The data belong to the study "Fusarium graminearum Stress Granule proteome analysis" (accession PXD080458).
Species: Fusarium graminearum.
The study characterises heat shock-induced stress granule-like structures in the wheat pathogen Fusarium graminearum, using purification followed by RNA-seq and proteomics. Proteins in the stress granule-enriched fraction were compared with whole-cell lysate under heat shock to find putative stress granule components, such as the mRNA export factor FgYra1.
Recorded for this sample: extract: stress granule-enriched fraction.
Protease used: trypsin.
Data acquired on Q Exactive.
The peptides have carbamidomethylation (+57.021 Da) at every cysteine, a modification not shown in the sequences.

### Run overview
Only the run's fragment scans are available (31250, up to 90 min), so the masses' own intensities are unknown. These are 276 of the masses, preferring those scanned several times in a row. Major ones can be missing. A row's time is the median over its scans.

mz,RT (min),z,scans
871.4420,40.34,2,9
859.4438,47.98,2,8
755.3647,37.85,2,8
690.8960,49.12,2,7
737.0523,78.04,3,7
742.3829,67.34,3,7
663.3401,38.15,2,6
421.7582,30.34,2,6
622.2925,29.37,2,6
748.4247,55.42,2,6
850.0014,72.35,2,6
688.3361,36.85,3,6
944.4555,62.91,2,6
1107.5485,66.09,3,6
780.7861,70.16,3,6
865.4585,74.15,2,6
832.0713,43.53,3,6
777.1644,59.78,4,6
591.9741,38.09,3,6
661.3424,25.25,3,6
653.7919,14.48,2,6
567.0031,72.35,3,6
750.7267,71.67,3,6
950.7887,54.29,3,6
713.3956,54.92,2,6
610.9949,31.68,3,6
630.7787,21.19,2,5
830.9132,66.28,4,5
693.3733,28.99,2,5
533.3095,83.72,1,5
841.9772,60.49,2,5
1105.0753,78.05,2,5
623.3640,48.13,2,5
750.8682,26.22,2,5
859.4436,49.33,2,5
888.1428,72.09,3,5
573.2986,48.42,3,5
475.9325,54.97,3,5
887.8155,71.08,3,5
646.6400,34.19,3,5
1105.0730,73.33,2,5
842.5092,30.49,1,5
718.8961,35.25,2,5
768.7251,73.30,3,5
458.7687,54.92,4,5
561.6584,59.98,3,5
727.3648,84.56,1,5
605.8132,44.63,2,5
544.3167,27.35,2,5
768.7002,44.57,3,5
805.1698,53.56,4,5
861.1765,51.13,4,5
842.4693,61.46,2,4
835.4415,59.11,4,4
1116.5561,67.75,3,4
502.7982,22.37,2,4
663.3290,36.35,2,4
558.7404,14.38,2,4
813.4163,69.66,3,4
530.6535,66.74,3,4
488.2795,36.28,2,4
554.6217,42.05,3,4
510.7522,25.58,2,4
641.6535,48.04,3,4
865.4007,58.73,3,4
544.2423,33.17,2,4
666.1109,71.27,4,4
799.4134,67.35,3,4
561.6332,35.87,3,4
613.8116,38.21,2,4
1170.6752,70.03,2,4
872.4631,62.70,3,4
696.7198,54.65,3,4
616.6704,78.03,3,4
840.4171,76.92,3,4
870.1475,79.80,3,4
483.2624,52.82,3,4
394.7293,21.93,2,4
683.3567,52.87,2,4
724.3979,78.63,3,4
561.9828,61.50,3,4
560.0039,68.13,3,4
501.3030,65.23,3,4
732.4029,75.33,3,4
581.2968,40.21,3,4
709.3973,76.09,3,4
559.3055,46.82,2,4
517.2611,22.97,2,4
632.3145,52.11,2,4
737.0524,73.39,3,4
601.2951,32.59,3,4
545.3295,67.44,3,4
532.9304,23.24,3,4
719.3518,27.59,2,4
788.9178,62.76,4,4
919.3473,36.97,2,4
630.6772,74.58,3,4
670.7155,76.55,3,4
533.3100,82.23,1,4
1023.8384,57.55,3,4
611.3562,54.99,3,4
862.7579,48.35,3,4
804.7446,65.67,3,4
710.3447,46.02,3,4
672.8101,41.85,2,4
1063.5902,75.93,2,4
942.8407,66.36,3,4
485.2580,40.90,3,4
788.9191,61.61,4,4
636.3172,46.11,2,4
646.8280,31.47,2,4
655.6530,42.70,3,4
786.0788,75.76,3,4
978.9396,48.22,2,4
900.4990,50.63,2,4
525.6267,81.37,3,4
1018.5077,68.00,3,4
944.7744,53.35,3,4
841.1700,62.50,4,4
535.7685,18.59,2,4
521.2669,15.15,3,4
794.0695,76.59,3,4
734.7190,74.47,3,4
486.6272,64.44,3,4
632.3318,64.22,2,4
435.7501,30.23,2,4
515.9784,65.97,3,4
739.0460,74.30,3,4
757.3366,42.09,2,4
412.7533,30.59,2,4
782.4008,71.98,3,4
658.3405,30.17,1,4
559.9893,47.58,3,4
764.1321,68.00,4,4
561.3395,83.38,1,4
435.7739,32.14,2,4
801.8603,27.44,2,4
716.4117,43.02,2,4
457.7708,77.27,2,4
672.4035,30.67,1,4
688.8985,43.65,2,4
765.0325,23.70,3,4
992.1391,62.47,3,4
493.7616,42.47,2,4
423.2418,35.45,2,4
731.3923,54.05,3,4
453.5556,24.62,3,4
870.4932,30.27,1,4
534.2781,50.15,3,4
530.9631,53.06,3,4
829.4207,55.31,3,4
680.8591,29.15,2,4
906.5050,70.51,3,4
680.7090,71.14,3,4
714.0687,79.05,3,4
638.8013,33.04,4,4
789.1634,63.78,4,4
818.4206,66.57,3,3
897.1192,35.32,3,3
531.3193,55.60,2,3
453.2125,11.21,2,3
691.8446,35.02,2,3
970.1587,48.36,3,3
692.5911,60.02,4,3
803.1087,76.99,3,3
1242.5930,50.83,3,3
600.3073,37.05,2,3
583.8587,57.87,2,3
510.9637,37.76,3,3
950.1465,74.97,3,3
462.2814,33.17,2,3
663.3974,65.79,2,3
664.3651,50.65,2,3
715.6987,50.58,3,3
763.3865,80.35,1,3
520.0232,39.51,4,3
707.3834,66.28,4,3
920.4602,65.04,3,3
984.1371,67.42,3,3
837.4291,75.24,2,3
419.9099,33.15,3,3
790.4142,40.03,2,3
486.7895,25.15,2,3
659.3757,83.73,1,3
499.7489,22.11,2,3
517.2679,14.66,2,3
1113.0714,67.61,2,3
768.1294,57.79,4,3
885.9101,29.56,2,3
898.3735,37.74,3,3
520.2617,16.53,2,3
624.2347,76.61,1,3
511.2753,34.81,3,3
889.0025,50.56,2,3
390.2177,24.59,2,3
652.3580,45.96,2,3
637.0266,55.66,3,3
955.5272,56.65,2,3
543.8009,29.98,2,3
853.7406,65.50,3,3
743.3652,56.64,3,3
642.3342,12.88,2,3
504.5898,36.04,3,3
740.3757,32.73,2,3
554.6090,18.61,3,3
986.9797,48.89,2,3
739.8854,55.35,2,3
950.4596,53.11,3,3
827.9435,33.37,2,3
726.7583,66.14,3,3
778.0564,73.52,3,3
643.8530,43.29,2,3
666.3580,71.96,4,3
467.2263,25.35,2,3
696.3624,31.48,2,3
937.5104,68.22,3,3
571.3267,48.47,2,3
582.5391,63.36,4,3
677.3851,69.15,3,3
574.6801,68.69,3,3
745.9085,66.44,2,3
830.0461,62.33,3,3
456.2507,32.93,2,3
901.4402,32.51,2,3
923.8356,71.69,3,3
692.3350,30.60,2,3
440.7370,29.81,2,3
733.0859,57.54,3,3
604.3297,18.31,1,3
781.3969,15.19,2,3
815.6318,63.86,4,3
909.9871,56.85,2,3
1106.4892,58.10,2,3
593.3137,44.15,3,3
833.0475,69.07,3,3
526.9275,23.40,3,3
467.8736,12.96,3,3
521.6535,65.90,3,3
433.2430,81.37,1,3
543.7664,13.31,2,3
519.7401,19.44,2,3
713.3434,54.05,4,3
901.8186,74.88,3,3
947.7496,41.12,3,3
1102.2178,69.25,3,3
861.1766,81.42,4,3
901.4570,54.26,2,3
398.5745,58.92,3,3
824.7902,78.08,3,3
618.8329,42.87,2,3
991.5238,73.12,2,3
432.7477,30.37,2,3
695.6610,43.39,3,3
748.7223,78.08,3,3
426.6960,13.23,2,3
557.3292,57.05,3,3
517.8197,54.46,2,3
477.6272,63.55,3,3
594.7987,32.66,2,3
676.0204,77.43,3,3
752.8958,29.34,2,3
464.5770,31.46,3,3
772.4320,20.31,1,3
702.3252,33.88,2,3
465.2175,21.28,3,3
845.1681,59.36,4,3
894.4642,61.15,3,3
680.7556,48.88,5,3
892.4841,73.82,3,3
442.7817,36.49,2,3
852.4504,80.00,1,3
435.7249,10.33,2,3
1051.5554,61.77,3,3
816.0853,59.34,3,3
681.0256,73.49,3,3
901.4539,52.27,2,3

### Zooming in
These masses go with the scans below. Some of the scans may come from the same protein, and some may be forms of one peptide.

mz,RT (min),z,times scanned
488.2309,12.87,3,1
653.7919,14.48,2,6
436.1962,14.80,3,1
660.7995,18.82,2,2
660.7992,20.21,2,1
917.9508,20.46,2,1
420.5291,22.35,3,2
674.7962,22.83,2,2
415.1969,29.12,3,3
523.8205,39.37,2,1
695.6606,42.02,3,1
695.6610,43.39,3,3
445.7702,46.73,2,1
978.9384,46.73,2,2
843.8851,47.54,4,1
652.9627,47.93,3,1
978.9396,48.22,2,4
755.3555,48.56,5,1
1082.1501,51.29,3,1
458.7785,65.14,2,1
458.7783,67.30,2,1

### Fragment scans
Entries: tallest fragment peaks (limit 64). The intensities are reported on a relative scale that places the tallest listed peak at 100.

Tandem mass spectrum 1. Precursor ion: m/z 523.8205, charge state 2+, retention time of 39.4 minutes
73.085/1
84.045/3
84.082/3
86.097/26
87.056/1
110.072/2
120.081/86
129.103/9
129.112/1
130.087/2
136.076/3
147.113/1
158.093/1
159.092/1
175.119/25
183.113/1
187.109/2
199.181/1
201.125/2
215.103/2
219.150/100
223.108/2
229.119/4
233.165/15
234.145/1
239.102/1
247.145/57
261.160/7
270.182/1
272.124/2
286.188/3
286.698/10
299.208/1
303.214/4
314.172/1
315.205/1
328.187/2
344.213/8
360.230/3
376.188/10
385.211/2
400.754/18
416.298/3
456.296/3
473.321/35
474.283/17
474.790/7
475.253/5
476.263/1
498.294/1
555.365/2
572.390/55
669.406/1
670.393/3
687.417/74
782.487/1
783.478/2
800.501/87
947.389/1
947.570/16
Annotation: y1 at 175.119; y2 at 303.214; y3 at 416.298; y4 at 473.321; y5 at 572.390; y5^2+ at 286.698; y6 at 687.417; y6^2+ at 344.213; y7 at 800.501; y7^2+ at 400.754; y8 at 947.570; b2 at 247.145; b3 at 360.230; b4 at 475.253; y1-NH3 at 158.093; y2-NH3 at 286.188; y4-NH3 at 456.296; y5-NH3 at 555.365; y6-H2O at 669.406; y6-NH3 at 670.393; y7-H2O at 782.487; y7-NH3 at 783.478; a2 at 219.150; internal DV-CO at 187.109; internal LD-CO at 201.125; internal DV at 215.103; internal LD at 229.119; internal FL-CO at 233.165; internal FL at 261.160; internal VGL at 270.182; internal DVG at 272.124; internal GLK at 299.208; internal LDV at 328.187; internal FLD at 376.188; internal LDVG at 385.211; imm K-NH3 at 84.082; imm L/I at 86.097; imm F at 120.081; imm R at 129.112
Peptide: VFLDVGLKR
Posterior probability: 0.99

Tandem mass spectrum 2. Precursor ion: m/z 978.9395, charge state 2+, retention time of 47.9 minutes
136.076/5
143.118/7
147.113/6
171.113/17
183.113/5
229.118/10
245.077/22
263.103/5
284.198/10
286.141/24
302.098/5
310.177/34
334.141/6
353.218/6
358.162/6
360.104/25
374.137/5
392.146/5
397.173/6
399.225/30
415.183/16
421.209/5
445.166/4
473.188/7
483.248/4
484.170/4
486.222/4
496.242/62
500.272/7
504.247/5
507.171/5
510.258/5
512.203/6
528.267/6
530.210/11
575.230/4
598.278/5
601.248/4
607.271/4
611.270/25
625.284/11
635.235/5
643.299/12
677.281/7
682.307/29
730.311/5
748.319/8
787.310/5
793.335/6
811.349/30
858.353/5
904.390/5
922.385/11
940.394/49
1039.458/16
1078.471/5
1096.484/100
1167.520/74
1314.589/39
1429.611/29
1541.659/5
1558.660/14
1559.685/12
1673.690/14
Annotation: y1 at 147.113; y2 at 310.177; y4 at 496.242; y5 at 611.270; y6 at 682.307; y7 at 811.349; y8 at 940.394; y9 at 1039.458; y10 at 1096.484; y11 at 1167.520; y12 at 1314.589; y13 at 1429.611; y14 at 1558.660; y15 at 1673.690; b2 at 171.113; b3 at 284.198; b4 at 399.225; b5 at 528.267; b6 at 643.299; y3-H2O at 421.209; y7-H2O at 793.335; y10-H2O at 1078.471; b5-H2O at 510.258; b6-H2O at 625.284; a2 at 143.118; a5 at 500.272; internal LD at 229.118; internal DE at 245.077; internal DF at 263.103; internal GLD at 286.141; internal DGE at 302.098; internal DFA at 334.141; internal LDE at 358.162; internal DED at 360.104; internal EDF-H2O at 374.137; internal EDF at 392.146; internal GLDE at 415.183; internal LDED at 473.188; internal DEDF at 507.171; imm Y at 136.076
Peptide: LGLDEDFAGVEEADGEYK
Posterior probability: 0.99

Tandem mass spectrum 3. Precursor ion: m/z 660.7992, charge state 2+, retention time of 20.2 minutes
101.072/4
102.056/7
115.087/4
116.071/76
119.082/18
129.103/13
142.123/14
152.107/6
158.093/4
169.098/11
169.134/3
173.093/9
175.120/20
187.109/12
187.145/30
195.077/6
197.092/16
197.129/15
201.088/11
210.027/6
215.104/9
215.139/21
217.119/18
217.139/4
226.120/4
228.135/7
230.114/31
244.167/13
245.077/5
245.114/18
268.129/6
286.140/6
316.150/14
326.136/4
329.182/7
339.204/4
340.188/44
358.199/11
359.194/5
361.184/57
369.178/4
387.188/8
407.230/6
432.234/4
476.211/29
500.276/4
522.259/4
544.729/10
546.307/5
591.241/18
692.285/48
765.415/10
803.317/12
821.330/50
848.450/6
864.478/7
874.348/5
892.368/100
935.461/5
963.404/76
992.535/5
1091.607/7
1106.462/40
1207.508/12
Annotation: y1 at 175.120; y3 at 361.184; y4 at 476.211; y5 at 591.241; y6 at 692.285; y7 at 821.330; y8 at 892.368; y9 at 963.404; y10 at 1106.462; y11 at 1207.508; b2 at 215.139; b3 at 358.199; b5 at 500.276; y1-NH3 at 158.093; y7-H2O at 803.317; y8-H2O at 874.348; y10-H2O^2+ at 544.729; b2-H2O at 197.129; b3-H2O at 340.188; a2 at 187.145; internal AE-CO at 173.093; internal E(me)A-CO at 187.109; internal E(me)A-H2O at 197.092; internal AE at 201.088; internal E(me)A at 215.104; internal TE(me)-CO at 217.119; internal TE(me) at 245.114; internal E(me)AA-H2O at 268.129; internal E(me)AA at 286.140; internal TE(me)A at 316.150; internal TE(me)AA at 387.188; imm E at 102.056
Peptide: LTE(me)AAETDDGER
Posterior probability: 0.90

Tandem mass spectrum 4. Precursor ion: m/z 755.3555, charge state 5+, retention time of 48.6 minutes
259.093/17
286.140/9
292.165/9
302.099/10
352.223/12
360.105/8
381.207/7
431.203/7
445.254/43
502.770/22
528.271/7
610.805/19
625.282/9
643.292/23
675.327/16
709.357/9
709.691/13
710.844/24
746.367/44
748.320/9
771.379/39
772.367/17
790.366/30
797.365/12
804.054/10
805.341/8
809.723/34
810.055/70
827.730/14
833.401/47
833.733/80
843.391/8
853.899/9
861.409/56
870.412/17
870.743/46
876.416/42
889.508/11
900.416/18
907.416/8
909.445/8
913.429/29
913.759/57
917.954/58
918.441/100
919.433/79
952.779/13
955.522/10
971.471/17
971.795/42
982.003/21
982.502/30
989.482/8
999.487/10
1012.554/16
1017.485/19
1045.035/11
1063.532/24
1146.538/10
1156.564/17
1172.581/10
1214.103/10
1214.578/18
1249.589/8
Annotation: y5^2+ at 352.223; y7 at 889.508; y7^2+ at 445.254; y8^2+ at 502.770; y10^2+ at 610.805; y11^2+ at 675.327; y12^2+ at 710.844; y13^2+ at 746.367; y16^2+ at 917.954; y17^2+ at 982.003; y18^2+ at 1063.532; y18^3+ at 709.357; y20^2+ at 1156.564; y20^3+ at 771.379; y21^3+ at 809.723; y22^2+ at 1249.589; y22^3+ at 833.401; y23^3+ at 876.416; y24^3+ at 919.433; y26^3+ at 971.471; b5 at 528.271; b6 at 643.292; b7 at 790.366; b8 at 861.409; b10 at 1017.485; b11 at 1146.538; y16-NH3^2+ at 909.445; b6-H2O at 625.282; b8-H2O at 843.391; b9-H2O at 900.416; b10-H2O at 999.487; internal EE at 259.093; internal GLD at 286.140; internal YK at 292.165; internal DGE at 302.099; internal DED at 360.105; y18^3+ isotope at 709.691; y21^3+ isotope at 810.055; y22^3+ isotope at 833.733; y17^2+ isotope at 982.502
Peptide: LGLDEDFAGVEEADGEYKLTEAAETDDGERRPFK
Posterior probability: 0.99

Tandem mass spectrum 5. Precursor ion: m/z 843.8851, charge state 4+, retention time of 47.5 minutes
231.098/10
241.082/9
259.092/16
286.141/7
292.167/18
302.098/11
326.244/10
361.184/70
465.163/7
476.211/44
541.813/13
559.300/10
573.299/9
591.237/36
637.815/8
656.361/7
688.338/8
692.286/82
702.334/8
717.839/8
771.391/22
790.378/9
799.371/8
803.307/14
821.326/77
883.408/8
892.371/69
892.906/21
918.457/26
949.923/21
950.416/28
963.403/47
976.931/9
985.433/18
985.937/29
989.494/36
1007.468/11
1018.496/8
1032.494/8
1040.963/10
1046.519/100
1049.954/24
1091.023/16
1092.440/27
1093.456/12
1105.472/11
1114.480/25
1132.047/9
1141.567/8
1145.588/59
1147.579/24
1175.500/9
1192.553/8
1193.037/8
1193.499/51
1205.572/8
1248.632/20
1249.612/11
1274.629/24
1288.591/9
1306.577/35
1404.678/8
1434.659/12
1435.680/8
Against scan 3, the neutral mass is about 2051.93 Da heavier. Recurring here: that scan's y3, y4, y5, y6, y7, y8 and y9.
Annotation: y3 at 361.184; y4 at 476.211; y5 at 591.237; y6 at 692.286; y7 at 821.326; y8 at 892.371; y9 at 963.403; y10 at 1092.440; y11 at 1193.499; y12 at 1306.577; y13 at 1434.659; y13^2+ at 717.839; y14^2+ at 799.371; y17^2+ at 949.923; y18^2+ at 985.433; y19^2+ at 1049.954; y20^2+ at 1114.480; b6 at 656.361; b7 at 771.391; b8 at 918.457; b9 at 989.494; b10 at 1046.519; b11 at 1145.588; b11^2+ at 573.299; b12 at 1274.629; b12^2+ at 637.815; b13^2+ at 702.334; b22^2+ at 1205.572; y7-H2O at 803.307; y16-H2O^2+ at 883.408; y18-NH3^2+ at 976.931; y19-H2O^2+ at 1040.963; y20-H2O^2+ at 1105.472; b21-H2O^2+ at 1132.047; internal TE at 231.098; internal EE-H2O at 241.082; internal EE at 259.092; internal GLD at 286.141; internal YK at 292.167; internal DGE at 302.098; internal DGEY at 465.163; y17^2+ isotope at 950.416; y18^2+ isotope at 985.937
Peptide: KLGLDEDFAGVEEADGEYKLTEAAETDDGER
Posterior probability: 0.99

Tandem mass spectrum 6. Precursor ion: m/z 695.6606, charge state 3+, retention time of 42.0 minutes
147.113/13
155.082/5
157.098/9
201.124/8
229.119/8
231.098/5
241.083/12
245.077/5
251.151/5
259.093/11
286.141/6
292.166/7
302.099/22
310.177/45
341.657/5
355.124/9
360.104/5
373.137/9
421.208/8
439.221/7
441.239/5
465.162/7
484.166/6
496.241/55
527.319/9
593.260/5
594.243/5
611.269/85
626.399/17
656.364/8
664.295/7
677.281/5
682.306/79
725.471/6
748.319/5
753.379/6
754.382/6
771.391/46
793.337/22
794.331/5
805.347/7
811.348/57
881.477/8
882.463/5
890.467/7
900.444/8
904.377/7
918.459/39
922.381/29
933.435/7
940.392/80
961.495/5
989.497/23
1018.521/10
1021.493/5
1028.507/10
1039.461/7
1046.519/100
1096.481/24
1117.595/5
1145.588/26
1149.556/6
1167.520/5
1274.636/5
Relative to scan 2, the neutral mass is about 128.10 Da heavier. The peaks in common include that scan's y4, y5, y6, y7, y8, y9, y10 and y11. Shifted by that mass: scan 2's b4 to 527.319 (b5 here), b5 to 656.364 (b6 here), b6 to 771.391 (b7 here).
Annotation: y1 at 147.113; y2 at 310.177; y3 at 439.221; y4 at 496.241; y5 at 611.269; y6 at 682.306; y6^2+ at 341.657; y7 at 811.348; y8 at 940.392; y9 at 1039.461; y10 at 1096.481; y11 at 1167.520; b5 at 527.319; b6 at 656.364; b7 at 771.391; b8 at 918.459; b9 at 989.497; b10 at 1046.519; b11 at 1145.588; b12 at 1274.636; y2-H2O at 292.166; y3-H2O at 421.208; y5-H2O at 593.260; y5-NH3 at 594.243; y6-H2O at 664.295; y7-H2O at 793.337; b7-H2O at 753.379; b8-H2O at 900.444; b10-H2O at 1028.507; a8 at 890.467; a9 at 961.495; a10 at 1018.521; a11 at 1117.595; internal GV at 157.098; internal LD-CO at 201.124; internal LD at 229.119; internal EE-CO at 231.098; internal EE-H2O at 241.083; internal DE at 245.077; internal EE at 259.093; internal GLD at 286.141; internal DGE at 302.099; internal DED at 360.104; internal EADG at 373.137; internal DGEY at 465.162
Peptide: KLGLDEDFAGVEEADGEYK
Posterior probability: 0.99

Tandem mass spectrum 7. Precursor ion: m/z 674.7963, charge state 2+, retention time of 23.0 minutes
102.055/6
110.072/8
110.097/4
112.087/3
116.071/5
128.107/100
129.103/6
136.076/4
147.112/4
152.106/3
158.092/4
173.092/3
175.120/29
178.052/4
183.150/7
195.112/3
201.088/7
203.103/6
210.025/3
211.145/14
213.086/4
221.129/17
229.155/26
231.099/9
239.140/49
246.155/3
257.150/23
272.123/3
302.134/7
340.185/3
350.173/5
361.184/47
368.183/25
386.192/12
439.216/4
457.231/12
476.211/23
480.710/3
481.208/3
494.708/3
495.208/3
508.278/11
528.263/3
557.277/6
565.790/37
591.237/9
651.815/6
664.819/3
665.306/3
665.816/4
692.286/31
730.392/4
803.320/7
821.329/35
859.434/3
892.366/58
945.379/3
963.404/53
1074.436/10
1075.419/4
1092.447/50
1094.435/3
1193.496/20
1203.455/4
Relative to scan 3, this peptide measures about 27.99 Da heavier. The peaks in common include that scan's y1, y3, y4, y5, y6, y7, y8 and y9. Moved by the same mass: that scan's b3 to 386.192, b5 to 528.263.
Annotation: y1 at 175.120; y3 at 361.184; y4 at 476.211; y5 at 591.237; y6 at 692.286; y7 at 821.329; y8 at 892.366; y9 at 963.404; y10 at 1092.447; y11 at 1193.496; b2 at 257.150; b3 at 386.192; b4 at 457.231; b5 at 528.263; y1-NH3 at 158.092; y7-H2O at 803.320; y10-H2O at 1074.436; y10-NH3 at 1075.419; b2-H2O at 239.140; b3-H2O at 368.183; b4-H2O at 439.216; a1 at 128.107; a2 at 229.155; internal EA-CO at 173.092; internal EA at 201.088; internal TE-CO at 203.103; internal TE-H2O at 213.086; internal TE at 231.099; internal EAA at 272.123; internal TEA at 302.134; imm E at 102.055; imm R-NH3 at 112.087
Peptide: (ac)-LTEAAETDDGER
Posterior probability: 0.75

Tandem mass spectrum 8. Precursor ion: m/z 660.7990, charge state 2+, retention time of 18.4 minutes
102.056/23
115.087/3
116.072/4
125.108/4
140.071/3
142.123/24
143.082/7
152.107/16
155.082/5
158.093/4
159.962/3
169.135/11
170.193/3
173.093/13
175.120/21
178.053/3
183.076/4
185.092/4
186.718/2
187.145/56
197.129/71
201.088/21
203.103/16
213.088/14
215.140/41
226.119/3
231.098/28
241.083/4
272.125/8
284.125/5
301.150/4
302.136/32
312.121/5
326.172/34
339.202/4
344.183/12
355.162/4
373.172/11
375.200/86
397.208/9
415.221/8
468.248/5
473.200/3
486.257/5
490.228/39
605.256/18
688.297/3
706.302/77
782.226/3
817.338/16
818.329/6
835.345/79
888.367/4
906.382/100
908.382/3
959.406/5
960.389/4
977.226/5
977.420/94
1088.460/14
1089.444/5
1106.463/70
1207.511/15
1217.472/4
Same precursor as scan 3, but 2 min earlier. A modification may sit on another residue here, which would move the fragments between the two sites. The peaks in common include that scan's b2, y1, y10 and y11.
Annotation: y1 at 175.120; y3 at 375.200; y4 at 490.228; y5 at 605.256; y6 at 706.302; y7 at 835.345; y8 at 906.382; y9 at 977.420; y10 at 1106.463; y11 at 1207.511; b2 at 215.140; b3 at 344.183; b4 at 415.221; b5 at 486.257; y1-NH3 at 158.093; y2-NH3 at 301.150; y4-NH3 at 473.200; y6-H2O at 688.297; y7-H2O at 817.338; y8-H2O at 888.367; y9-H2O at 959.406; y9-NH3 at 960.389; y10-H2O at 1088.460; y10-NH3 at 1089.444; b2-H2O at 197.129; b3-H2O at 326.172; b4-H2O at 397.208; b5-H2O at 468.248; a2 at 187.145; internal AA-CO at 115.087; internal AA at 143.082; internal EA-CO at 173.093; internal EA-H2O at 183.076; internal EA at 201.088; internal TE-CO at 203.103; internal TE-H2O at 213.088; internal TE at 231.098; internal EAA at 272.125; internal TEA-H2O at 284.125; internal TEA at 302.136; internal TEAA at 373.172; imm E at 102.056
Peptide: LTEAAETDDGE(me)R
Posterior probability: 0.90

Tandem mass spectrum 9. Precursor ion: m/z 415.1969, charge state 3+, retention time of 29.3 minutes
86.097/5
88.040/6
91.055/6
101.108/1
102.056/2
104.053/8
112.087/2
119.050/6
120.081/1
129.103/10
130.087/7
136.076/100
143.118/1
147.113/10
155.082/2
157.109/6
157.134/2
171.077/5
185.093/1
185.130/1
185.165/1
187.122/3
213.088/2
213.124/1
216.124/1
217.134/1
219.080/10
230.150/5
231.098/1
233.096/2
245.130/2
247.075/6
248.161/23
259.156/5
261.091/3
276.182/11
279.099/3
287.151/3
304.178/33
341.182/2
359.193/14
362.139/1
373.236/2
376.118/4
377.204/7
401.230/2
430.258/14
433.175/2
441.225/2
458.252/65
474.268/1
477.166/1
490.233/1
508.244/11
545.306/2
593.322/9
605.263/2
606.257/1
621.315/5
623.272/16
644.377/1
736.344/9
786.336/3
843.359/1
Annotation: y1 at 147.113; y2 at 248.161; y3 at 377.204; y4 at 508.244; y5 at 623.272; y6 at 786.336; y7 at 843.359; b2 at 304.178; b3 at 401.230; b4 at 458.252; b5 at 621.315; b6 at 736.344; y1-H2O at 129.103; y1-NH3 at 130.087; y2-H2O at 230.150; y3-H2O at 359.193; y4-H2O at 490.233; y5-H2O at 605.263; b2-NH3 at 287.151; b4-NH3 at 441.225; a2 at 276.182; a3 at 373.236; a4 at 430.258; a5 at 593.322; internal PG at 155.082; internal ET-H2O at 213.088; internal FP-CO at 217.134; internal DM-CO at 219.080; internal ET at 231.098; internal ME-CO at 233.096; internal FP at 245.130; internal DM at 247.075; internal ME at 261.091; internal YD at 279.099; internal MET at 362.139; internal DME at 376.118; internal PGYD at 433.175; internal DMET at 477.166; imm D at 88.040; imm K at 101.108; imm E at 102.056; imm M at 104.053; imm R-NH3 at 112.087; imm F at 120.081; imm Y at 136.076
Peptide: RFPGYDMETK
Posterior probability: 0.99

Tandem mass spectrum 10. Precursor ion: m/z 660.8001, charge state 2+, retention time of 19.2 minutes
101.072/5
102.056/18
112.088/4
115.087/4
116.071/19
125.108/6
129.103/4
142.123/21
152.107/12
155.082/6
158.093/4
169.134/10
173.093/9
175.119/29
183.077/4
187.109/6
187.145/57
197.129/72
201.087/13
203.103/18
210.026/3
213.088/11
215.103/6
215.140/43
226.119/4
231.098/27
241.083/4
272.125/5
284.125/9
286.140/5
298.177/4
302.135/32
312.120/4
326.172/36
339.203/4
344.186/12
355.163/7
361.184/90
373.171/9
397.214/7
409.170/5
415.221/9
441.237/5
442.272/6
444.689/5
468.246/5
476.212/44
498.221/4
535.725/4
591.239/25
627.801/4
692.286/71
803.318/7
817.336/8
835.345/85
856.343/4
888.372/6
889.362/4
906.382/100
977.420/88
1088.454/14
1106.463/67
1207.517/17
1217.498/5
Same precursor as scan 3. A modification may sit on another residue here, which would move the fragments between the two sites. Shared peaks include scan 3's b2, y1, y3, y4, y5, y6, y10 and y11.
Annotation: y1 at 175.119; y3 at 361.184; y4 at 476.212; y5 at 591.239; y6 at 692.286; y7 at 835.345; y8 at 906.382; y9 at 977.420; y10 at 1106.463; y11 at 1207.517; b2 at 215.140; b3 at 344.186; b4 at 415.221; y1-NH3 at 158.093; y7-H2O at 817.336; y7-H2O^2+ at 409.170; y8-H2O at 888.372; y8-NH3 at 889.362; y8-H2O^2+ at 444.689; y10-H2O at 1088.454; b2-H2O at 197.129; b3-H2O at 326.172; b4-H2O at 397.214; b5-H2O at 468.246; a2 at 187.145; internal EA-CO at 173.093; internal EA-H2O at 183.077; internal AE(me)-CO at 187.109; internal EA at 201.087; internal TE-CO at 203.103; internal TE-H2O at 213.088; internal AE(me) at 215.103; internal TE at 231.098; internal EAA at 272.125; internal TEA-H2O at 284.125; internal AAE(me) at 286.140; internal TEA at 302.135; internal TEAA at 373.171; imm E at 102.056; imm R-NH3 at 112.088
Peptide: LTEAAE(me)TDDGER
Posterior probability: 0.90

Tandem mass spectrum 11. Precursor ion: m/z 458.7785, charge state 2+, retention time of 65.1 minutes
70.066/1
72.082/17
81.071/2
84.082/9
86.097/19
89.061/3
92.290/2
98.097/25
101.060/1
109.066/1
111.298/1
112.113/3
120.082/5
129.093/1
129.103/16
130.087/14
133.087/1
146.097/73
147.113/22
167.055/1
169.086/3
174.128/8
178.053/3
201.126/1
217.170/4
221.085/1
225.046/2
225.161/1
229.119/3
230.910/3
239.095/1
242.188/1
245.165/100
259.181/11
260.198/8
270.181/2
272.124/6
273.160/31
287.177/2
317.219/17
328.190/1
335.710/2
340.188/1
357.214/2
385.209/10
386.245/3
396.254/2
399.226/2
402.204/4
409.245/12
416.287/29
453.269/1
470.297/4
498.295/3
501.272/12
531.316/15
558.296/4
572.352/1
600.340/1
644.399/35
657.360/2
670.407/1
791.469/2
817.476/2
Annotation: y1 at 147.113; y2 at 260.198; y3 at 317.219; y4 at 416.287; y5 at 531.316; y6 at 644.399; y7 at 791.469; b2 at 273.160; b3 at 386.245; b4 at 501.272; b5 at 600.340; b6 at 657.360; y1-H2O at 129.103; y1-NH3 at 130.087; y2-H2O at 242.188; a1 at 98.097; a2 at 245.165; internal LD at 229.119; internal VGL at 270.181; internal DVG at 272.124; internal LDV at 328.190; internal LDVG at 385.209; imm V at 72.082; imm K-NH3 at 84.082; imm L/I at 86.097; imm F at 120.082
Peptide: (+26)-VFLDVGLK
Posterior probability: 0.90

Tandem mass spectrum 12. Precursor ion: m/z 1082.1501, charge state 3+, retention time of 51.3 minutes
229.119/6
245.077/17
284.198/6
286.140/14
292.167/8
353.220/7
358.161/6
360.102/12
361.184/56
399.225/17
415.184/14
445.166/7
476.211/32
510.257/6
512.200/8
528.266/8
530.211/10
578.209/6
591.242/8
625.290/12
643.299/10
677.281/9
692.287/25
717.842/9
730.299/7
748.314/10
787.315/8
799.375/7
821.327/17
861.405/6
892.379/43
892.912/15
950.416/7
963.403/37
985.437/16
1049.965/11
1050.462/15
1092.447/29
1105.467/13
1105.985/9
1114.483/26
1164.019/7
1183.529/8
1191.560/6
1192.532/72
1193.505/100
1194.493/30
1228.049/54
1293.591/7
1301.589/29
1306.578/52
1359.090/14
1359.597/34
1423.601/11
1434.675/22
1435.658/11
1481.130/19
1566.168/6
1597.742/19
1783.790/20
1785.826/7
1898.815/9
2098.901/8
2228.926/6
Compared with scan 5, the neutral mass is about 128.08 Da lighter. Recurring here: that scan's y11, y12, y13, y13^2+, y14^2+, y18^2+, y19^2+ and y20^2+. Moved by the same mass: that scan's b6 to 528.266 (b5 here), b7 to 643.299 (b6 here), b9 to 861.405 (b8 here).
Annotation: y3 at 361.184; y4 at 476.211; y5 at 591.242; y6 at 692.287; y7 at 821.327; y8 at 892.379; y9 at 963.403; y10 at 1092.447; y11 at 1193.505; y12 at 1306.578; y13 at 1434.675; y13^2+ at 717.842; y14 at 1597.742; y14^2+ at 799.375; y16 at 1783.790; y17 at 1898.815; y18^2+ at 985.437; y19 at 2098.901; y19^2+ at 1049.965; y20^2+ at 1114.483; y21^2+ at 1164.019; y22^2+ at 1192.532; y23^2+ at 1228.049; y24^2+ at 1301.589; y25^2+ at 1359.090; y26^2+ at 1423.601; y27^2+ at 1481.130; y29^2+ at 1566.168; b3 at 284.198; b4 at 399.225; b5 at 528.266; b6 at 643.299; b8 at 861.405; y20-H2O^2+ at 1105.467; y20-NH3^2+ at 1105.985; y22-H2O^2+ at 1183.529; b5-H2O at 510.257; b6-H2O at 625.290; internal LD at 229.119; internal DE at 245.077; internal GLD at 286.140; internal YK at 292.167; internal LDE at 358.161; internal DED at 360.102; internal GLDE at 415.184; y19^2+ isotope at 1050.462; y25^2+ isotope at 1359.597
Peptide: LGLDEDFAGVEEADGEYKLTEAAETDDGER
Posterior probability: 0.99

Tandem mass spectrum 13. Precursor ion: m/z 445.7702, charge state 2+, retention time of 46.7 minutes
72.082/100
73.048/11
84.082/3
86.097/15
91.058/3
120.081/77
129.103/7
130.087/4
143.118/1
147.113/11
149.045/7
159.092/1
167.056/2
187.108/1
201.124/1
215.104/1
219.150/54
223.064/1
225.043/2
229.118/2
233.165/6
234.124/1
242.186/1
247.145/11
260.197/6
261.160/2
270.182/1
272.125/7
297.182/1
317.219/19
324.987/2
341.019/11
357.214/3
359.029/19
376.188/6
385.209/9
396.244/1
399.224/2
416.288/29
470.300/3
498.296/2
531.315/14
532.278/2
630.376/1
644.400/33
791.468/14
Compared with scan 11, this peptide measures about 26.02 Da lighter. The peaks in common include that scan's y1, y2, y3, y4, y5, y6 and y7. Moved by the same mass: that scan's b2 to 247.145.
Annotation: y1 at 147.113; y2 at 260.197; y3 at 317.219; y4 at 416.288; y5 at 531.315; y6 at 644.400; y7 at 791.468; b2 at 247.145; y1-H2O at 129.103; y1-NH3 at 130.087; y2-H2O at 242.186; a2 at 219.150; internal DV-CO at 187.108; internal LD-CO at 201.124; internal DV at 215.104; internal LD at 229.118; internal FL-CO at 233.165; internal FL at 261.160; internal VGL at 270.182; internal DVG at 272.125; internal FLD at 376.188; internal LDVG at 385.209; imm V at 72.082; imm K-NH3 at 84.082; imm L/I at 86.097; imm F at 120.081
Peptide: VFLDVGLK
Posterior probability: 0.99

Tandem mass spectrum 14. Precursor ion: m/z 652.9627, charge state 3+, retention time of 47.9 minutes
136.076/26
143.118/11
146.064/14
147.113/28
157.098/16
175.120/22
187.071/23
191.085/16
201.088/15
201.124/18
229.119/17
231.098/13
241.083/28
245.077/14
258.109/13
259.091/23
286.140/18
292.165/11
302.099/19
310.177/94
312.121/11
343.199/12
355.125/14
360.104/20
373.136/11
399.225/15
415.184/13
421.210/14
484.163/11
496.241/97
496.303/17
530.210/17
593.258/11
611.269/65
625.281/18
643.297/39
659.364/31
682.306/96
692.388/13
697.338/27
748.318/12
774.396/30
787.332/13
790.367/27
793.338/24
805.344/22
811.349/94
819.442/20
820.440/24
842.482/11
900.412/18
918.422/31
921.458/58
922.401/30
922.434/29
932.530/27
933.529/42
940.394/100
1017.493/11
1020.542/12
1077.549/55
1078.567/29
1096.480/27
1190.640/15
The same neutral mass as scan 2, in a different charge state and at about the same time. The peaks in common include that scan's y1, y2, y4, y5, y6, y7, y8 and y10.
Annotation: y1 at 147.113; y2 at 310.177; y4 at 496.241; y5 at 611.269; y6 at 682.306; y7 at 811.349; y8 at 940.394; y10 at 1096.480; y17^2+ at 922.401; b4 at 399.225; b6 at 643.297; b7 at 790.367; b9 at 918.422; b10 at 1017.493; y2-H2O at 292.165; y3-H2O at 421.210; y5-H2O at 593.258; y7-H2O at 793.338; b6-H2O at 625.281; b9-H2O at 900.412; a2 at 143.118; internal GV at 157.098; internal AD at 187.071; internal EA at 201.088; internal LD-CO at 201.124; internal LD at 229.119; internal EE-CO at 231.098; internal EE-H2O at 241.083; internal DE at 245.077; internal EE at 259.091; internal GLD at 286.140; internal DGE at 302.099; internal DED at 360.104; internal EADG at 373.136; internal GLDE at 415.184; imm Y at 136.076
Peptide: LGLDEDFAGVEEADGEYK
Posterior probability: 0.99

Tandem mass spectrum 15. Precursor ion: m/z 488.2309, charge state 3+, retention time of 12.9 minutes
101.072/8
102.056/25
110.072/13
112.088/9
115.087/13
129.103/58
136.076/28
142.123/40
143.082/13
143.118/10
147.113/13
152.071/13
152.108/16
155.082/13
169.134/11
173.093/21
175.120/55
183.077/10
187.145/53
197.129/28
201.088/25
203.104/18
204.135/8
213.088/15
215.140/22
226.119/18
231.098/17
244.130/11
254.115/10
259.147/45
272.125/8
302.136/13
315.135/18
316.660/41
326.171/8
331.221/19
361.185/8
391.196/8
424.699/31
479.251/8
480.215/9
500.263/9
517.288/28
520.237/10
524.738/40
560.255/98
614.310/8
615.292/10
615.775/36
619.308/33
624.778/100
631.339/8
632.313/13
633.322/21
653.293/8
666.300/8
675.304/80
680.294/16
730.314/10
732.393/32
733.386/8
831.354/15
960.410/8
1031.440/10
Compared with scan 8, the neutral mass is about 142.09 Da heavier. Recurring here: scan 8's b2 and y1. Moved by the same mass: that scan's y3 to 517.288 (y4 here), y4 to 632.313 (y5 here).
Annotation: y1 at 175.120; y2 at 331.221; y4 at 517.288; y4^2+ at 259.147; y5 at 632.313; y5^2+ at 316.660; y7^2+ at 424.699; y9^2+ at 524.738; y10^2+ at 560.255; y11^2+ at 624.778; y12^2+ at 675.304; b2 at 215.140; y4-NH3 at 500.263; y6-NH3 at 730.314; y8-NH3 at 960.410; y8-H2O^2+ at 480.215; y9-NH3 at 1031.440; y11-H2O^2+ at 615.775; y12-H2O^2+ at 666.300; b2-H2O at 197.129; b3-H2O at 326.171; a2 at 187.145; internal AA-CO at 115.087; internal AA at 143.082; internal EA-CO at 173.093; internal EA-H2O at 183.077; internal EA at 201.088; internal TE-CO at 203.104; internal TE-H2O at 213.088; internal TE at 231.098; internal EAA-H2O at 254.115; internal EAA at 272.125; internal TEA at 302.136; imm E at 102.056; imm R-NH3 at 112.088
Peptide: LTEAAETDDGERR
Posterior probability: 0.99

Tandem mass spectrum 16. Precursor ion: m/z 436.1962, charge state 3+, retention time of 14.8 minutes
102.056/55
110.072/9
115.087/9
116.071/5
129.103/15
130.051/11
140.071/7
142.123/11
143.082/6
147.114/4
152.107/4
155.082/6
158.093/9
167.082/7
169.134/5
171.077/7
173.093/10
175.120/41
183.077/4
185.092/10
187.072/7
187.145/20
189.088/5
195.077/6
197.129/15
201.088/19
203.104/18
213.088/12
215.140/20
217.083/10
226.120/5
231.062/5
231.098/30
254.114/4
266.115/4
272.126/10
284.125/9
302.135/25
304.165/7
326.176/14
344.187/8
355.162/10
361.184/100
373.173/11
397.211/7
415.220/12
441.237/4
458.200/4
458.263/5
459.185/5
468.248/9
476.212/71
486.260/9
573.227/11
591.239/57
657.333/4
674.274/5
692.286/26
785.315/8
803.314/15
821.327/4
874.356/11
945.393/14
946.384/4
Compared with scan 8, the neutral mass is about 14.02 Da lighter. The peaks in common include scan 8's b2, b4, b5 and y1. Shifted by that mass: scan 8's y3 to 361.184, y4 to 476.212, y5 to 591.239, y6 to 692.286, y7 to 821.327.
Annotation: y1 at 175.120; y2 at 304.165; y3 at 361.184; y4 at 476.212; y5 at 591.239; y6 at 692.286; y7 at 821.327; b2 at 215.140; b4 at 415.220; b5 at 486.260; y1-NH3 at 158.093; y4-H2O at 458.200; y4-NH3 at 459.185; y5-H2O at 573.227; y6-H2O at 674.274; y7-H2O at 803.314; y8-H2O at 874.356; y9-H2O at 945.393; b2-H2O at 197.129; b4-H2O at 397.211; b5-H2O at 468.248; a2 at 187.145; a5 at 458.263; internal AA-CO at 115.087; internal AA at 143.082; internal EA-CO at 173.093; internal EA-H2O at 183.077; internal GE at 187.072; internal TD-CO at 189.088; internal EA at 201.088; internal TE-CO at 203.104; internal TE-H2O at 213.088; internal TD at 217.083; internal DD at 231.062; internal TE at 231.098; internal EAA-H2O at 254.114; internal EAA at 272.126; internal TEA-H2O at 284.125; internal TEA at 302.135; internal TEAA at 373.173; imm E at 102.056
Peptide: LTEAAETDDGER
Posterior probability: 0.99

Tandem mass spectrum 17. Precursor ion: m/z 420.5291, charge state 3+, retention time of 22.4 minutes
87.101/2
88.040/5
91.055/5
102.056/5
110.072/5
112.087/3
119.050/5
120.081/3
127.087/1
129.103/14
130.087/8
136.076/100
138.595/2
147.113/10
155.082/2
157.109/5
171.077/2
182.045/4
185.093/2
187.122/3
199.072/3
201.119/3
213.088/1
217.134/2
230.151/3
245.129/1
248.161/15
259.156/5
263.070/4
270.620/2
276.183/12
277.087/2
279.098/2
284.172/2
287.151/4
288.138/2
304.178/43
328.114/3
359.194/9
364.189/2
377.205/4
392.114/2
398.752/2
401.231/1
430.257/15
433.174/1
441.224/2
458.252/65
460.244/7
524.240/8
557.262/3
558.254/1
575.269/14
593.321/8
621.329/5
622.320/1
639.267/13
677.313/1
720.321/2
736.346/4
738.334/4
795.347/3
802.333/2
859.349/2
Relative to scan 9, the neutral mass is about 16.00 Da heavier. The peaks in common include scan 9's b2, b3, b4, b6, y1, y2 and y3. Moved by the same mass: scan 9's y4 to 524.240, y5 to 639.267, y6 to 802.333, y7 to 859.349.
Annotation: y1 at 147.113; y2 at 248.161; y3 at 377.205; y4 at 524.240; y5 at 639.267; y6 at 802.333; y7 at 859.349; b2 at 304.178; b3 at 401.231; b3^2+ at 201.119; b4 at 458.252; b6 at 736.346; y1-H2O at 129.103; y1-NH3 at 130.087; y2-H2O at 230.151; y3-H2O at 359.194; y4-CH4SO at 460.244; y5-CH4SO at 575.269; y6-CH4SO at 738.334; b2-NH3 at 287.151; b4-NH3 at 441.224; a2 at 276.183; a4 at 430.257; internal PG-CO at 127.087; internal PG at 155.082; internal FP-CO at 217.134; internal FP at 245.129; internal DM(ox) at 263.070; internal M(ox)E at 277.087; internal YD at 279.098; internal DM(ox)E at 392.114; internal PGYD at 433.174; imm D at 88.040; imm E at 102.056; imm R-NH3 at 112.087; imm F at 120.081; imm Y at 136.076
Peptide: RFPGYDM(ox)ETK
Posterior probability: 0.99

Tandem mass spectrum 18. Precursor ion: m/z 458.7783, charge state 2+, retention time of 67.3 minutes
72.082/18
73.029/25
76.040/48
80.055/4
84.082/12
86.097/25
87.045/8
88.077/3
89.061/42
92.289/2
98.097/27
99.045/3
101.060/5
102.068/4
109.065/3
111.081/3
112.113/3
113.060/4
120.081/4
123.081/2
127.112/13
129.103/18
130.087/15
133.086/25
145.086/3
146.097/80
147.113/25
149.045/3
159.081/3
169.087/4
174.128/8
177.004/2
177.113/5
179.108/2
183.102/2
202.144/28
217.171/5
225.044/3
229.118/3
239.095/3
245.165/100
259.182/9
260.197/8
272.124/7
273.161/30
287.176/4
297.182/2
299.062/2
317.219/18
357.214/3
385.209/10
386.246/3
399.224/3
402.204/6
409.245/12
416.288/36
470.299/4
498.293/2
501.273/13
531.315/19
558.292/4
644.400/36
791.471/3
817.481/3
The same precursor as scan 11, but 2 min later. Shared peaks include scan 11's b4, y1, y2, y3, y4, y5, y6 and y7.
Annotation: y1 at 147.113; y2 at 260.197; y3 at 317.219; y4 at 416.288; y5 at 531.315; y6 at 644.400; y7 at 791.471; b2 at 273.161; b3 at 386.246; b4 at 501.273; y1-H2O at 129.103; y1-NH3 at 130.087; a1 at 98.097; a2 at 245.165; internal LD at 229.118; internal DVG at 272.124; internal LDVG at 385.209; imm V at 72.082; imm K-NH3 at 84.082; imm L/I at 86.097; imm F at 120.081
Peptide: (+26)-VFLDVGLK
Posterior probability: 0.85

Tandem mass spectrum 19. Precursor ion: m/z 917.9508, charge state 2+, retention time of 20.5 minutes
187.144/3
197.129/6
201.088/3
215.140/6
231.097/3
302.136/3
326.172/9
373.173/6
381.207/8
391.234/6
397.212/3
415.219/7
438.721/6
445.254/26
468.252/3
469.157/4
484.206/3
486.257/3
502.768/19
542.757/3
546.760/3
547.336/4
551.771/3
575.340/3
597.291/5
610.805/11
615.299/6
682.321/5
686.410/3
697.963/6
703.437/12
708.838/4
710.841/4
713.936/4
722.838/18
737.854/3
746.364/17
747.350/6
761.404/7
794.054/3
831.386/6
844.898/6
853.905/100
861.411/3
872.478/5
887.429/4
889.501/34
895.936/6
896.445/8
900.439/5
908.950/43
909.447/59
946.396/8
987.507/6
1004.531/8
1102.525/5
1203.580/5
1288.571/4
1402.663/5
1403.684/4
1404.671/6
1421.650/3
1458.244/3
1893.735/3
Relative to scan 15, this peptide measures about 372.22 Da heavier. The peaks in common include scan 15's b2. Moved by the same mass, divided by the ion's charge: scan 15's y1 to 547.336 (y4 here), y2 to 703.437 (y5 here), y4 to 889.501 (y7 here), y5 to 1004.531 (y8 here), y5^2+ to 502.768 (y8^2+ here).
Annotation: y3 at 391.234; y4 at 547.336; y5 at 703.437; y7 at 889.501; y8 at 1004.531; y8^2+ at 502.768; y10^2+ at 610.805; y12^2+ at 710.841; y13^2+ at 746.364; y15^2+ at 861.411; b2 at 215.140; b4 at 415.219; b5 at 486.257; b6 at 615.299; b9 at 946.396; b12 at 1288.571; b13^2+ at 722.838; b15^2+ at 844.898; y5-NH3 at 686.410; y7-NH3 at 872.478; y8-NH3 at 987.507; y9-NH3 at 1102.525; y9-NH3^2+ at 551.771; y10-NH3 at 1203.580; y12-H2O at 1402.663; y13-NH3^2+ at 737.854; b2-H2O at 197.129; b3-H2O at 326.172; b4-H2O at 397.212; b6-H2O at 597.291; a2 at 187.144; parent-H2O^2+ at 908.950; parent-NH3^2+ at 909.447; internal EA at 201.088; internal TE at 231.097; internal TEA at 302.136; internal TEAA at 373.173
Peptide: LTEAAETDDGERRPFK
Posterior probability: 0.99

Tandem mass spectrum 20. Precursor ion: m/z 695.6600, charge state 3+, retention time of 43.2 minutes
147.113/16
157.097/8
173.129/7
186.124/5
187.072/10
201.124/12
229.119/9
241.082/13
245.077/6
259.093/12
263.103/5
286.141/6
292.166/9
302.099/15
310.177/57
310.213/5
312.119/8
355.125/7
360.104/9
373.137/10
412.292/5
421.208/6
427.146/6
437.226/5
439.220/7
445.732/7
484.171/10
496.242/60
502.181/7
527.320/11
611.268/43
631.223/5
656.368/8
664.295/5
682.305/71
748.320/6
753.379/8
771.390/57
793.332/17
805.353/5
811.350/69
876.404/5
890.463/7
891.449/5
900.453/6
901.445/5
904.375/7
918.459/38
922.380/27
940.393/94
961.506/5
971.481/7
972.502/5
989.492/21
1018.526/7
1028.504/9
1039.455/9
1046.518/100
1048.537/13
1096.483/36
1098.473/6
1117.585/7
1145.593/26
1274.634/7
The same precursor as scan 6. Recurring here: that scan's y3, y4, y5, y6, y7, y8, y9 and y10.
Annotation: y1 at 147.113; y2 at 310.177; y3 at 439.220; y4 at 496.242; y5 at 611.268; y6 at 682.305; y7 at 811.350; y8 at 940.393; y9 at 1039.455; y10 at 1096.483; b4 at 412.292; b5 at 527.320; b6 at 656.368; b7 at 771.390; b8 at 918.459; b9 at 989.492; b10 at 1046.518; b11 at 1145.593; b12 at 1274.634; y2-H2O at 292.166; y3-H2O at 421.208; y6-H2O at 664.295; y7-H2O at 793.332; b7-H2O at 753.379; b8-H2O at 900.453; b9-H2O at 971.481; b10-H2O at 1028.504; a8 at 890.463; a9 at 961.506; a10 at 1018.526; a11 at 1117.585; internal GV at 157.097; internal AD at 187.072; internal LD-CO at 201.124; internal LD at 229.119; internal EE-H2O at 241.082; internal DE at 245.077; internal EE at 259.093; internal DF at 263.103; internal GLD at 286.141; internal DGE at 302.099; internal DED at 360.104; internal EADG at 373.137
Peptide: KLGLDEDFAGVEEADGEYK
Posterior probability: 0.99

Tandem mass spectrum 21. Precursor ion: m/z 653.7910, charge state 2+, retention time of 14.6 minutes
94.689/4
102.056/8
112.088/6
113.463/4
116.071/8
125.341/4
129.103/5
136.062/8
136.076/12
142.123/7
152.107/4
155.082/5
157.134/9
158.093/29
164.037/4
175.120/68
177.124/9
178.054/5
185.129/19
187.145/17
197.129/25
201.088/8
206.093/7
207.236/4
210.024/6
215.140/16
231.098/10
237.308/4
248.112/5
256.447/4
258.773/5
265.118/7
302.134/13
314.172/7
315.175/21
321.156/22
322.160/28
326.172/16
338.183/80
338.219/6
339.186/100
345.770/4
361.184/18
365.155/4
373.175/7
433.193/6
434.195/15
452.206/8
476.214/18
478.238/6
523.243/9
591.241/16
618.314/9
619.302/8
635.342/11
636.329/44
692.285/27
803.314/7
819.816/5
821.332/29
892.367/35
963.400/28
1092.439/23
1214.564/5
Same neutral mass as scan 16, in a different charge state and at about the same time. Shared peaks include scan 16's b2, y1, y3, y4, y5, y6 and y7.
Annotation: y1 at 175.120; y3 at 361.184; y4 at 476.214; y5 at 591.241; y6 at 692.285; y7 at 821.332; y8 at 892.367; y9 at 963.400; y10 at 1092.439; b2 at 215.140; y1-NH3 at 158.093; y7-H2O at 803.314; b2-H2O at 197.129; b3-H2O at 326.172; a2 at 187.145; internal TEA at 302.134; internal TEAA at 373.175; imm E at 102.056; imm R-NH3 at 112.088
Peptide: LTEAAETDDGER
Posterior probability: 0.99

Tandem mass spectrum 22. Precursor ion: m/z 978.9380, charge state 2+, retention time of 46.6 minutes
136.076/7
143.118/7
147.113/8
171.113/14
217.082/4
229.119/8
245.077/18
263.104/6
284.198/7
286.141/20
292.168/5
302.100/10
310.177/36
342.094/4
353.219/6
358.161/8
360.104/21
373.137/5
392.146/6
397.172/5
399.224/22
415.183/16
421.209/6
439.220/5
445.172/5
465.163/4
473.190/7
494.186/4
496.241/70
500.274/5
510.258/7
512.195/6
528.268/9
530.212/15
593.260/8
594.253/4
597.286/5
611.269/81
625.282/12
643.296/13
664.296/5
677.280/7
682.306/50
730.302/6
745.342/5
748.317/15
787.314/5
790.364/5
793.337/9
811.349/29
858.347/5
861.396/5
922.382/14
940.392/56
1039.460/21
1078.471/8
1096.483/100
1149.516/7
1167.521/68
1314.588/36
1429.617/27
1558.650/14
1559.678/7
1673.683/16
The same precursor as scan 2. The peaks in common include scan 2's y8, y9, y10, y11, y12, y13, y14 and y15.
Annotation: y1 at 147.113; y2 at 310.177; y3 at 439.220; y4 at 496.241; y5 at 611.269; y6 at 682.306; y7 at 811.349; y8 at 940.392; y9 at 1039.460; y10 at 1096.483; y11 at 1167.521; y12 at 1314.588; y13 at 1429.617; y14 at 1558.650; y15 at 1673.683; b2 at 171.113; b3 at 284.198; b4 at 399.224; b5 at 528.268; b6 at 643.296; b7 at 790.364; b8 at 861.396; y2-H2O at 292.168; y3-H2O at 421.209; y5-H2O at 593.260; y6-H2O at 664.296; y7-H2O at 793.337; y10-H2O at 1078.471; y11-H2O at 1149.516; b5-H2O at 510.258; b6-H2O at 625.282; a2 at 143.118; a5 at 500.274; internal DE-CO at 217.082; internal LD at 229.119; internal DE at 245.077; internal DF at 263.104; internal GLD at 286.141; internal DGE at 302.100; internal DED-H2O at 342.094; internal LDE at 358.161; internal DED at 360.104; internal EADG at 373.137; internal EDF at 392.146; internal GLDE at 415.183; internal DGEY at 465.163; internal LDED at 473.190; imm Y at 136.076
Peptide: LGLDEDFAGVEEADGEYK
Posterior probability: 0.99

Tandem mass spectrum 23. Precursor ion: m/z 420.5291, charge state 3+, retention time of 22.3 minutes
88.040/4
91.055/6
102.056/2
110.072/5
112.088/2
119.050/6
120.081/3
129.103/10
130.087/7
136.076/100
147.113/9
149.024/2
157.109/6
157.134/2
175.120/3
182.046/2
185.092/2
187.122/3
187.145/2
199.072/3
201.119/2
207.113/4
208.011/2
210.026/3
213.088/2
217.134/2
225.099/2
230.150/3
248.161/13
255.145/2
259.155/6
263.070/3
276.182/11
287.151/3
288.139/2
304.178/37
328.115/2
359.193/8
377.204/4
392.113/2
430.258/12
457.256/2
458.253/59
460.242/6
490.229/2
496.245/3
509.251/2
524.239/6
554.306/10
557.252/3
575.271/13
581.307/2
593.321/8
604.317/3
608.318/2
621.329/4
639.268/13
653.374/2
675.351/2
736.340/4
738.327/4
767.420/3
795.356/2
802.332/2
The same precursor as scan 17 and at about the same time. Recurring here: that scan's b4, b6, y1, y2, y3, y4, y5 and y6.
Annotation: y1 at 147.113; y2 at 248.161; y3 at 377.204; y4 at 524.239; y5 at 639.268; y6 at 802.332; b2 at 304.178; b3^2+ at 201.119; b4 at 458.253; b6 at 736.340; y1-H2O at 129.103; y1-NH3 at 130.087; y2-H2O at 230.150; y3-H2O at 359.193; y4-CH4SO at 460.242; y5-CH4SO at 575.271; y6-CH4SO at 738.327; y7-CH4SO at 795.356; b2-NH3 at 287.151; a2 at 276.182; a4 at 430.258; internal DM(ox) at 263.070; internal DM(ox)E at 392.113; imm D at 88.040; imm E at 102.056; imm R-NH3 at 112.088; imm F at 120.081; imm Y at 136.076
Peptide: RFPGYDM(ox)ETK
Posterior probability: 0.99

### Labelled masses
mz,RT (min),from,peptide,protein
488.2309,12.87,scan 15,LTEAAETDDGERR,Large ribosomal subunit protein uL18 C-terminal eukaryotes domain-containing protein (A0A2H3GVD0)
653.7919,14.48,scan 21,LTEAAETDDGER,Large ribosomal subunit protein uL18 C-terminal eukaryotes domain-containing protein (A0A2H3GVD0)
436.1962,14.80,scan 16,LTEAAETDDGER,Large ribosomal subunit protein uL18 C-terminal eukaryotes domain-containing protein (A0A2H3GVD0)
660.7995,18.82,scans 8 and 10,LTEAAE(me)TDDGER,Large ribosomal subunit protein uL18 C-terminal eukaryotes domain-containing protein (A0A2H3GVD0)
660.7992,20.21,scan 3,LTE(me)AAETDDGER,Large ribosomal subunit protein uL18 C-terminal eukaryotes domain-containing protein (A0A2H3GVD0)
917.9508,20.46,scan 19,LTEAAETDDGERRPFK,Large ribosomal subunit protein uL18 C-terminal eukaryotes domain-containing protein (A0A2H3GVD0)
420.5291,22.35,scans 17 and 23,RFPGYDM(ox)ETK,Large ribosomal subunit protein uL18 C-terminal eukaryotes domain-containing protein (A0A2H3GVD0)
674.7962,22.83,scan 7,(ac)-LTEAAETDDGER (uncertain),"Large ribosomal subunit protein uL18 C-terminal eukaryotes domain-containing protein (A0A2H3GVD0), if the peptide is right"
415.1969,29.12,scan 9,RFPGYDMETK,Large ribosomal subunit protein uL18 C-terminal eukaryotes domain-containing protein (A0A2H3GVD0)
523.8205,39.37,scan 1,VFLDVGLKR,Large ribosomal subunit protein uL18 C-terminal eukaryotes domain-containing protein (A0A2H3GVD0)
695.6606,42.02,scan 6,KLGLDEDFAGVEEADGEYK,Large ribosomal subunit protein uL18 C-terminal eukaryotes domain-containing protein (A0A2H3GVD0)
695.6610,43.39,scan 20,KLGLDEDFAGVEEADGEYK,Large ribosomal subunit protein uL18 C-terminal eukaryotes domain-containing protein (A0A2H3GVD0)
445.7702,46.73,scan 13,VFLDVGLK,Large ribosomal subunit protein uL18 C-terminal eukaryotes domain-containing protein (A0A2H3GVD0)
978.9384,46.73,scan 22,LGLDEDFAGVEEADGEYK,Large ribosomal subunit protein uL18 C-terminal eukaryotes domain-containing protein (A0A2H3GVD0)
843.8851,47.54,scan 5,KLGLDEDFAGVEEADGEYKLTEAAETDDGER,Large ribosomal subunit protein uL18 C-terminal eukaryotes domain-containing protein (A0A2H3GVD0)
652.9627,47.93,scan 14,LGLDEDFAGVEEADGEYK,Large ribosomal subunit protein uL18 C-terminal eukaryotes domain-containing protein (A0A2H3GVD0)
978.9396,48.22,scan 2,LGLDEDFAGVEEADGEYK,Large ribosomal subunit protein uL18 C-terminal eukaryotes domain-containing protein (A0A2H3GVD0)
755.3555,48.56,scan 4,LGLDEDFAGVEEADGEYKLTEAAETDDGERRPFK,Large ribosomal subunit protein uL18 C-terminal eukaryotes domain-containing protein (A0A2H3GVD0)
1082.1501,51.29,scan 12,LGLDEDFAGVEEADGEYKLTEAAETDDGER,Large ribosomal subunit protein uL18 C-terminal eukaryotes domain-containing protein (A0A2H3GVD0)
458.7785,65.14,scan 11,(+26)-VFLDVGLK,Large ribosomal subunit protein uL18 C-terminal eukaryotes domain-containing protein (A0A2H3GVD0)
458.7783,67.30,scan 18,(+26)-VFLDVGLK,Large ribosomal subunit protein uL18 C-terminal eukaryotes domain-containing protein (A0A2H3GVD0)

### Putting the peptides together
- Scans 1, 2, 3, 4, 5, 6, 8, 9, 10, 11, 12, 13, 14, 15, 16, 17, 18, 19, 20, 21, 22 and 23: 11 peptides of Large ribosomal subunit protein uL18 C-terminal eukaryotes domain-containing protein (FUG_LOCUS178998, A0A2H3GVD0, Gibberella zeae). These scans cover residues 111-154 and 181-190 of its 301 residues. Scan 7 may belong here too.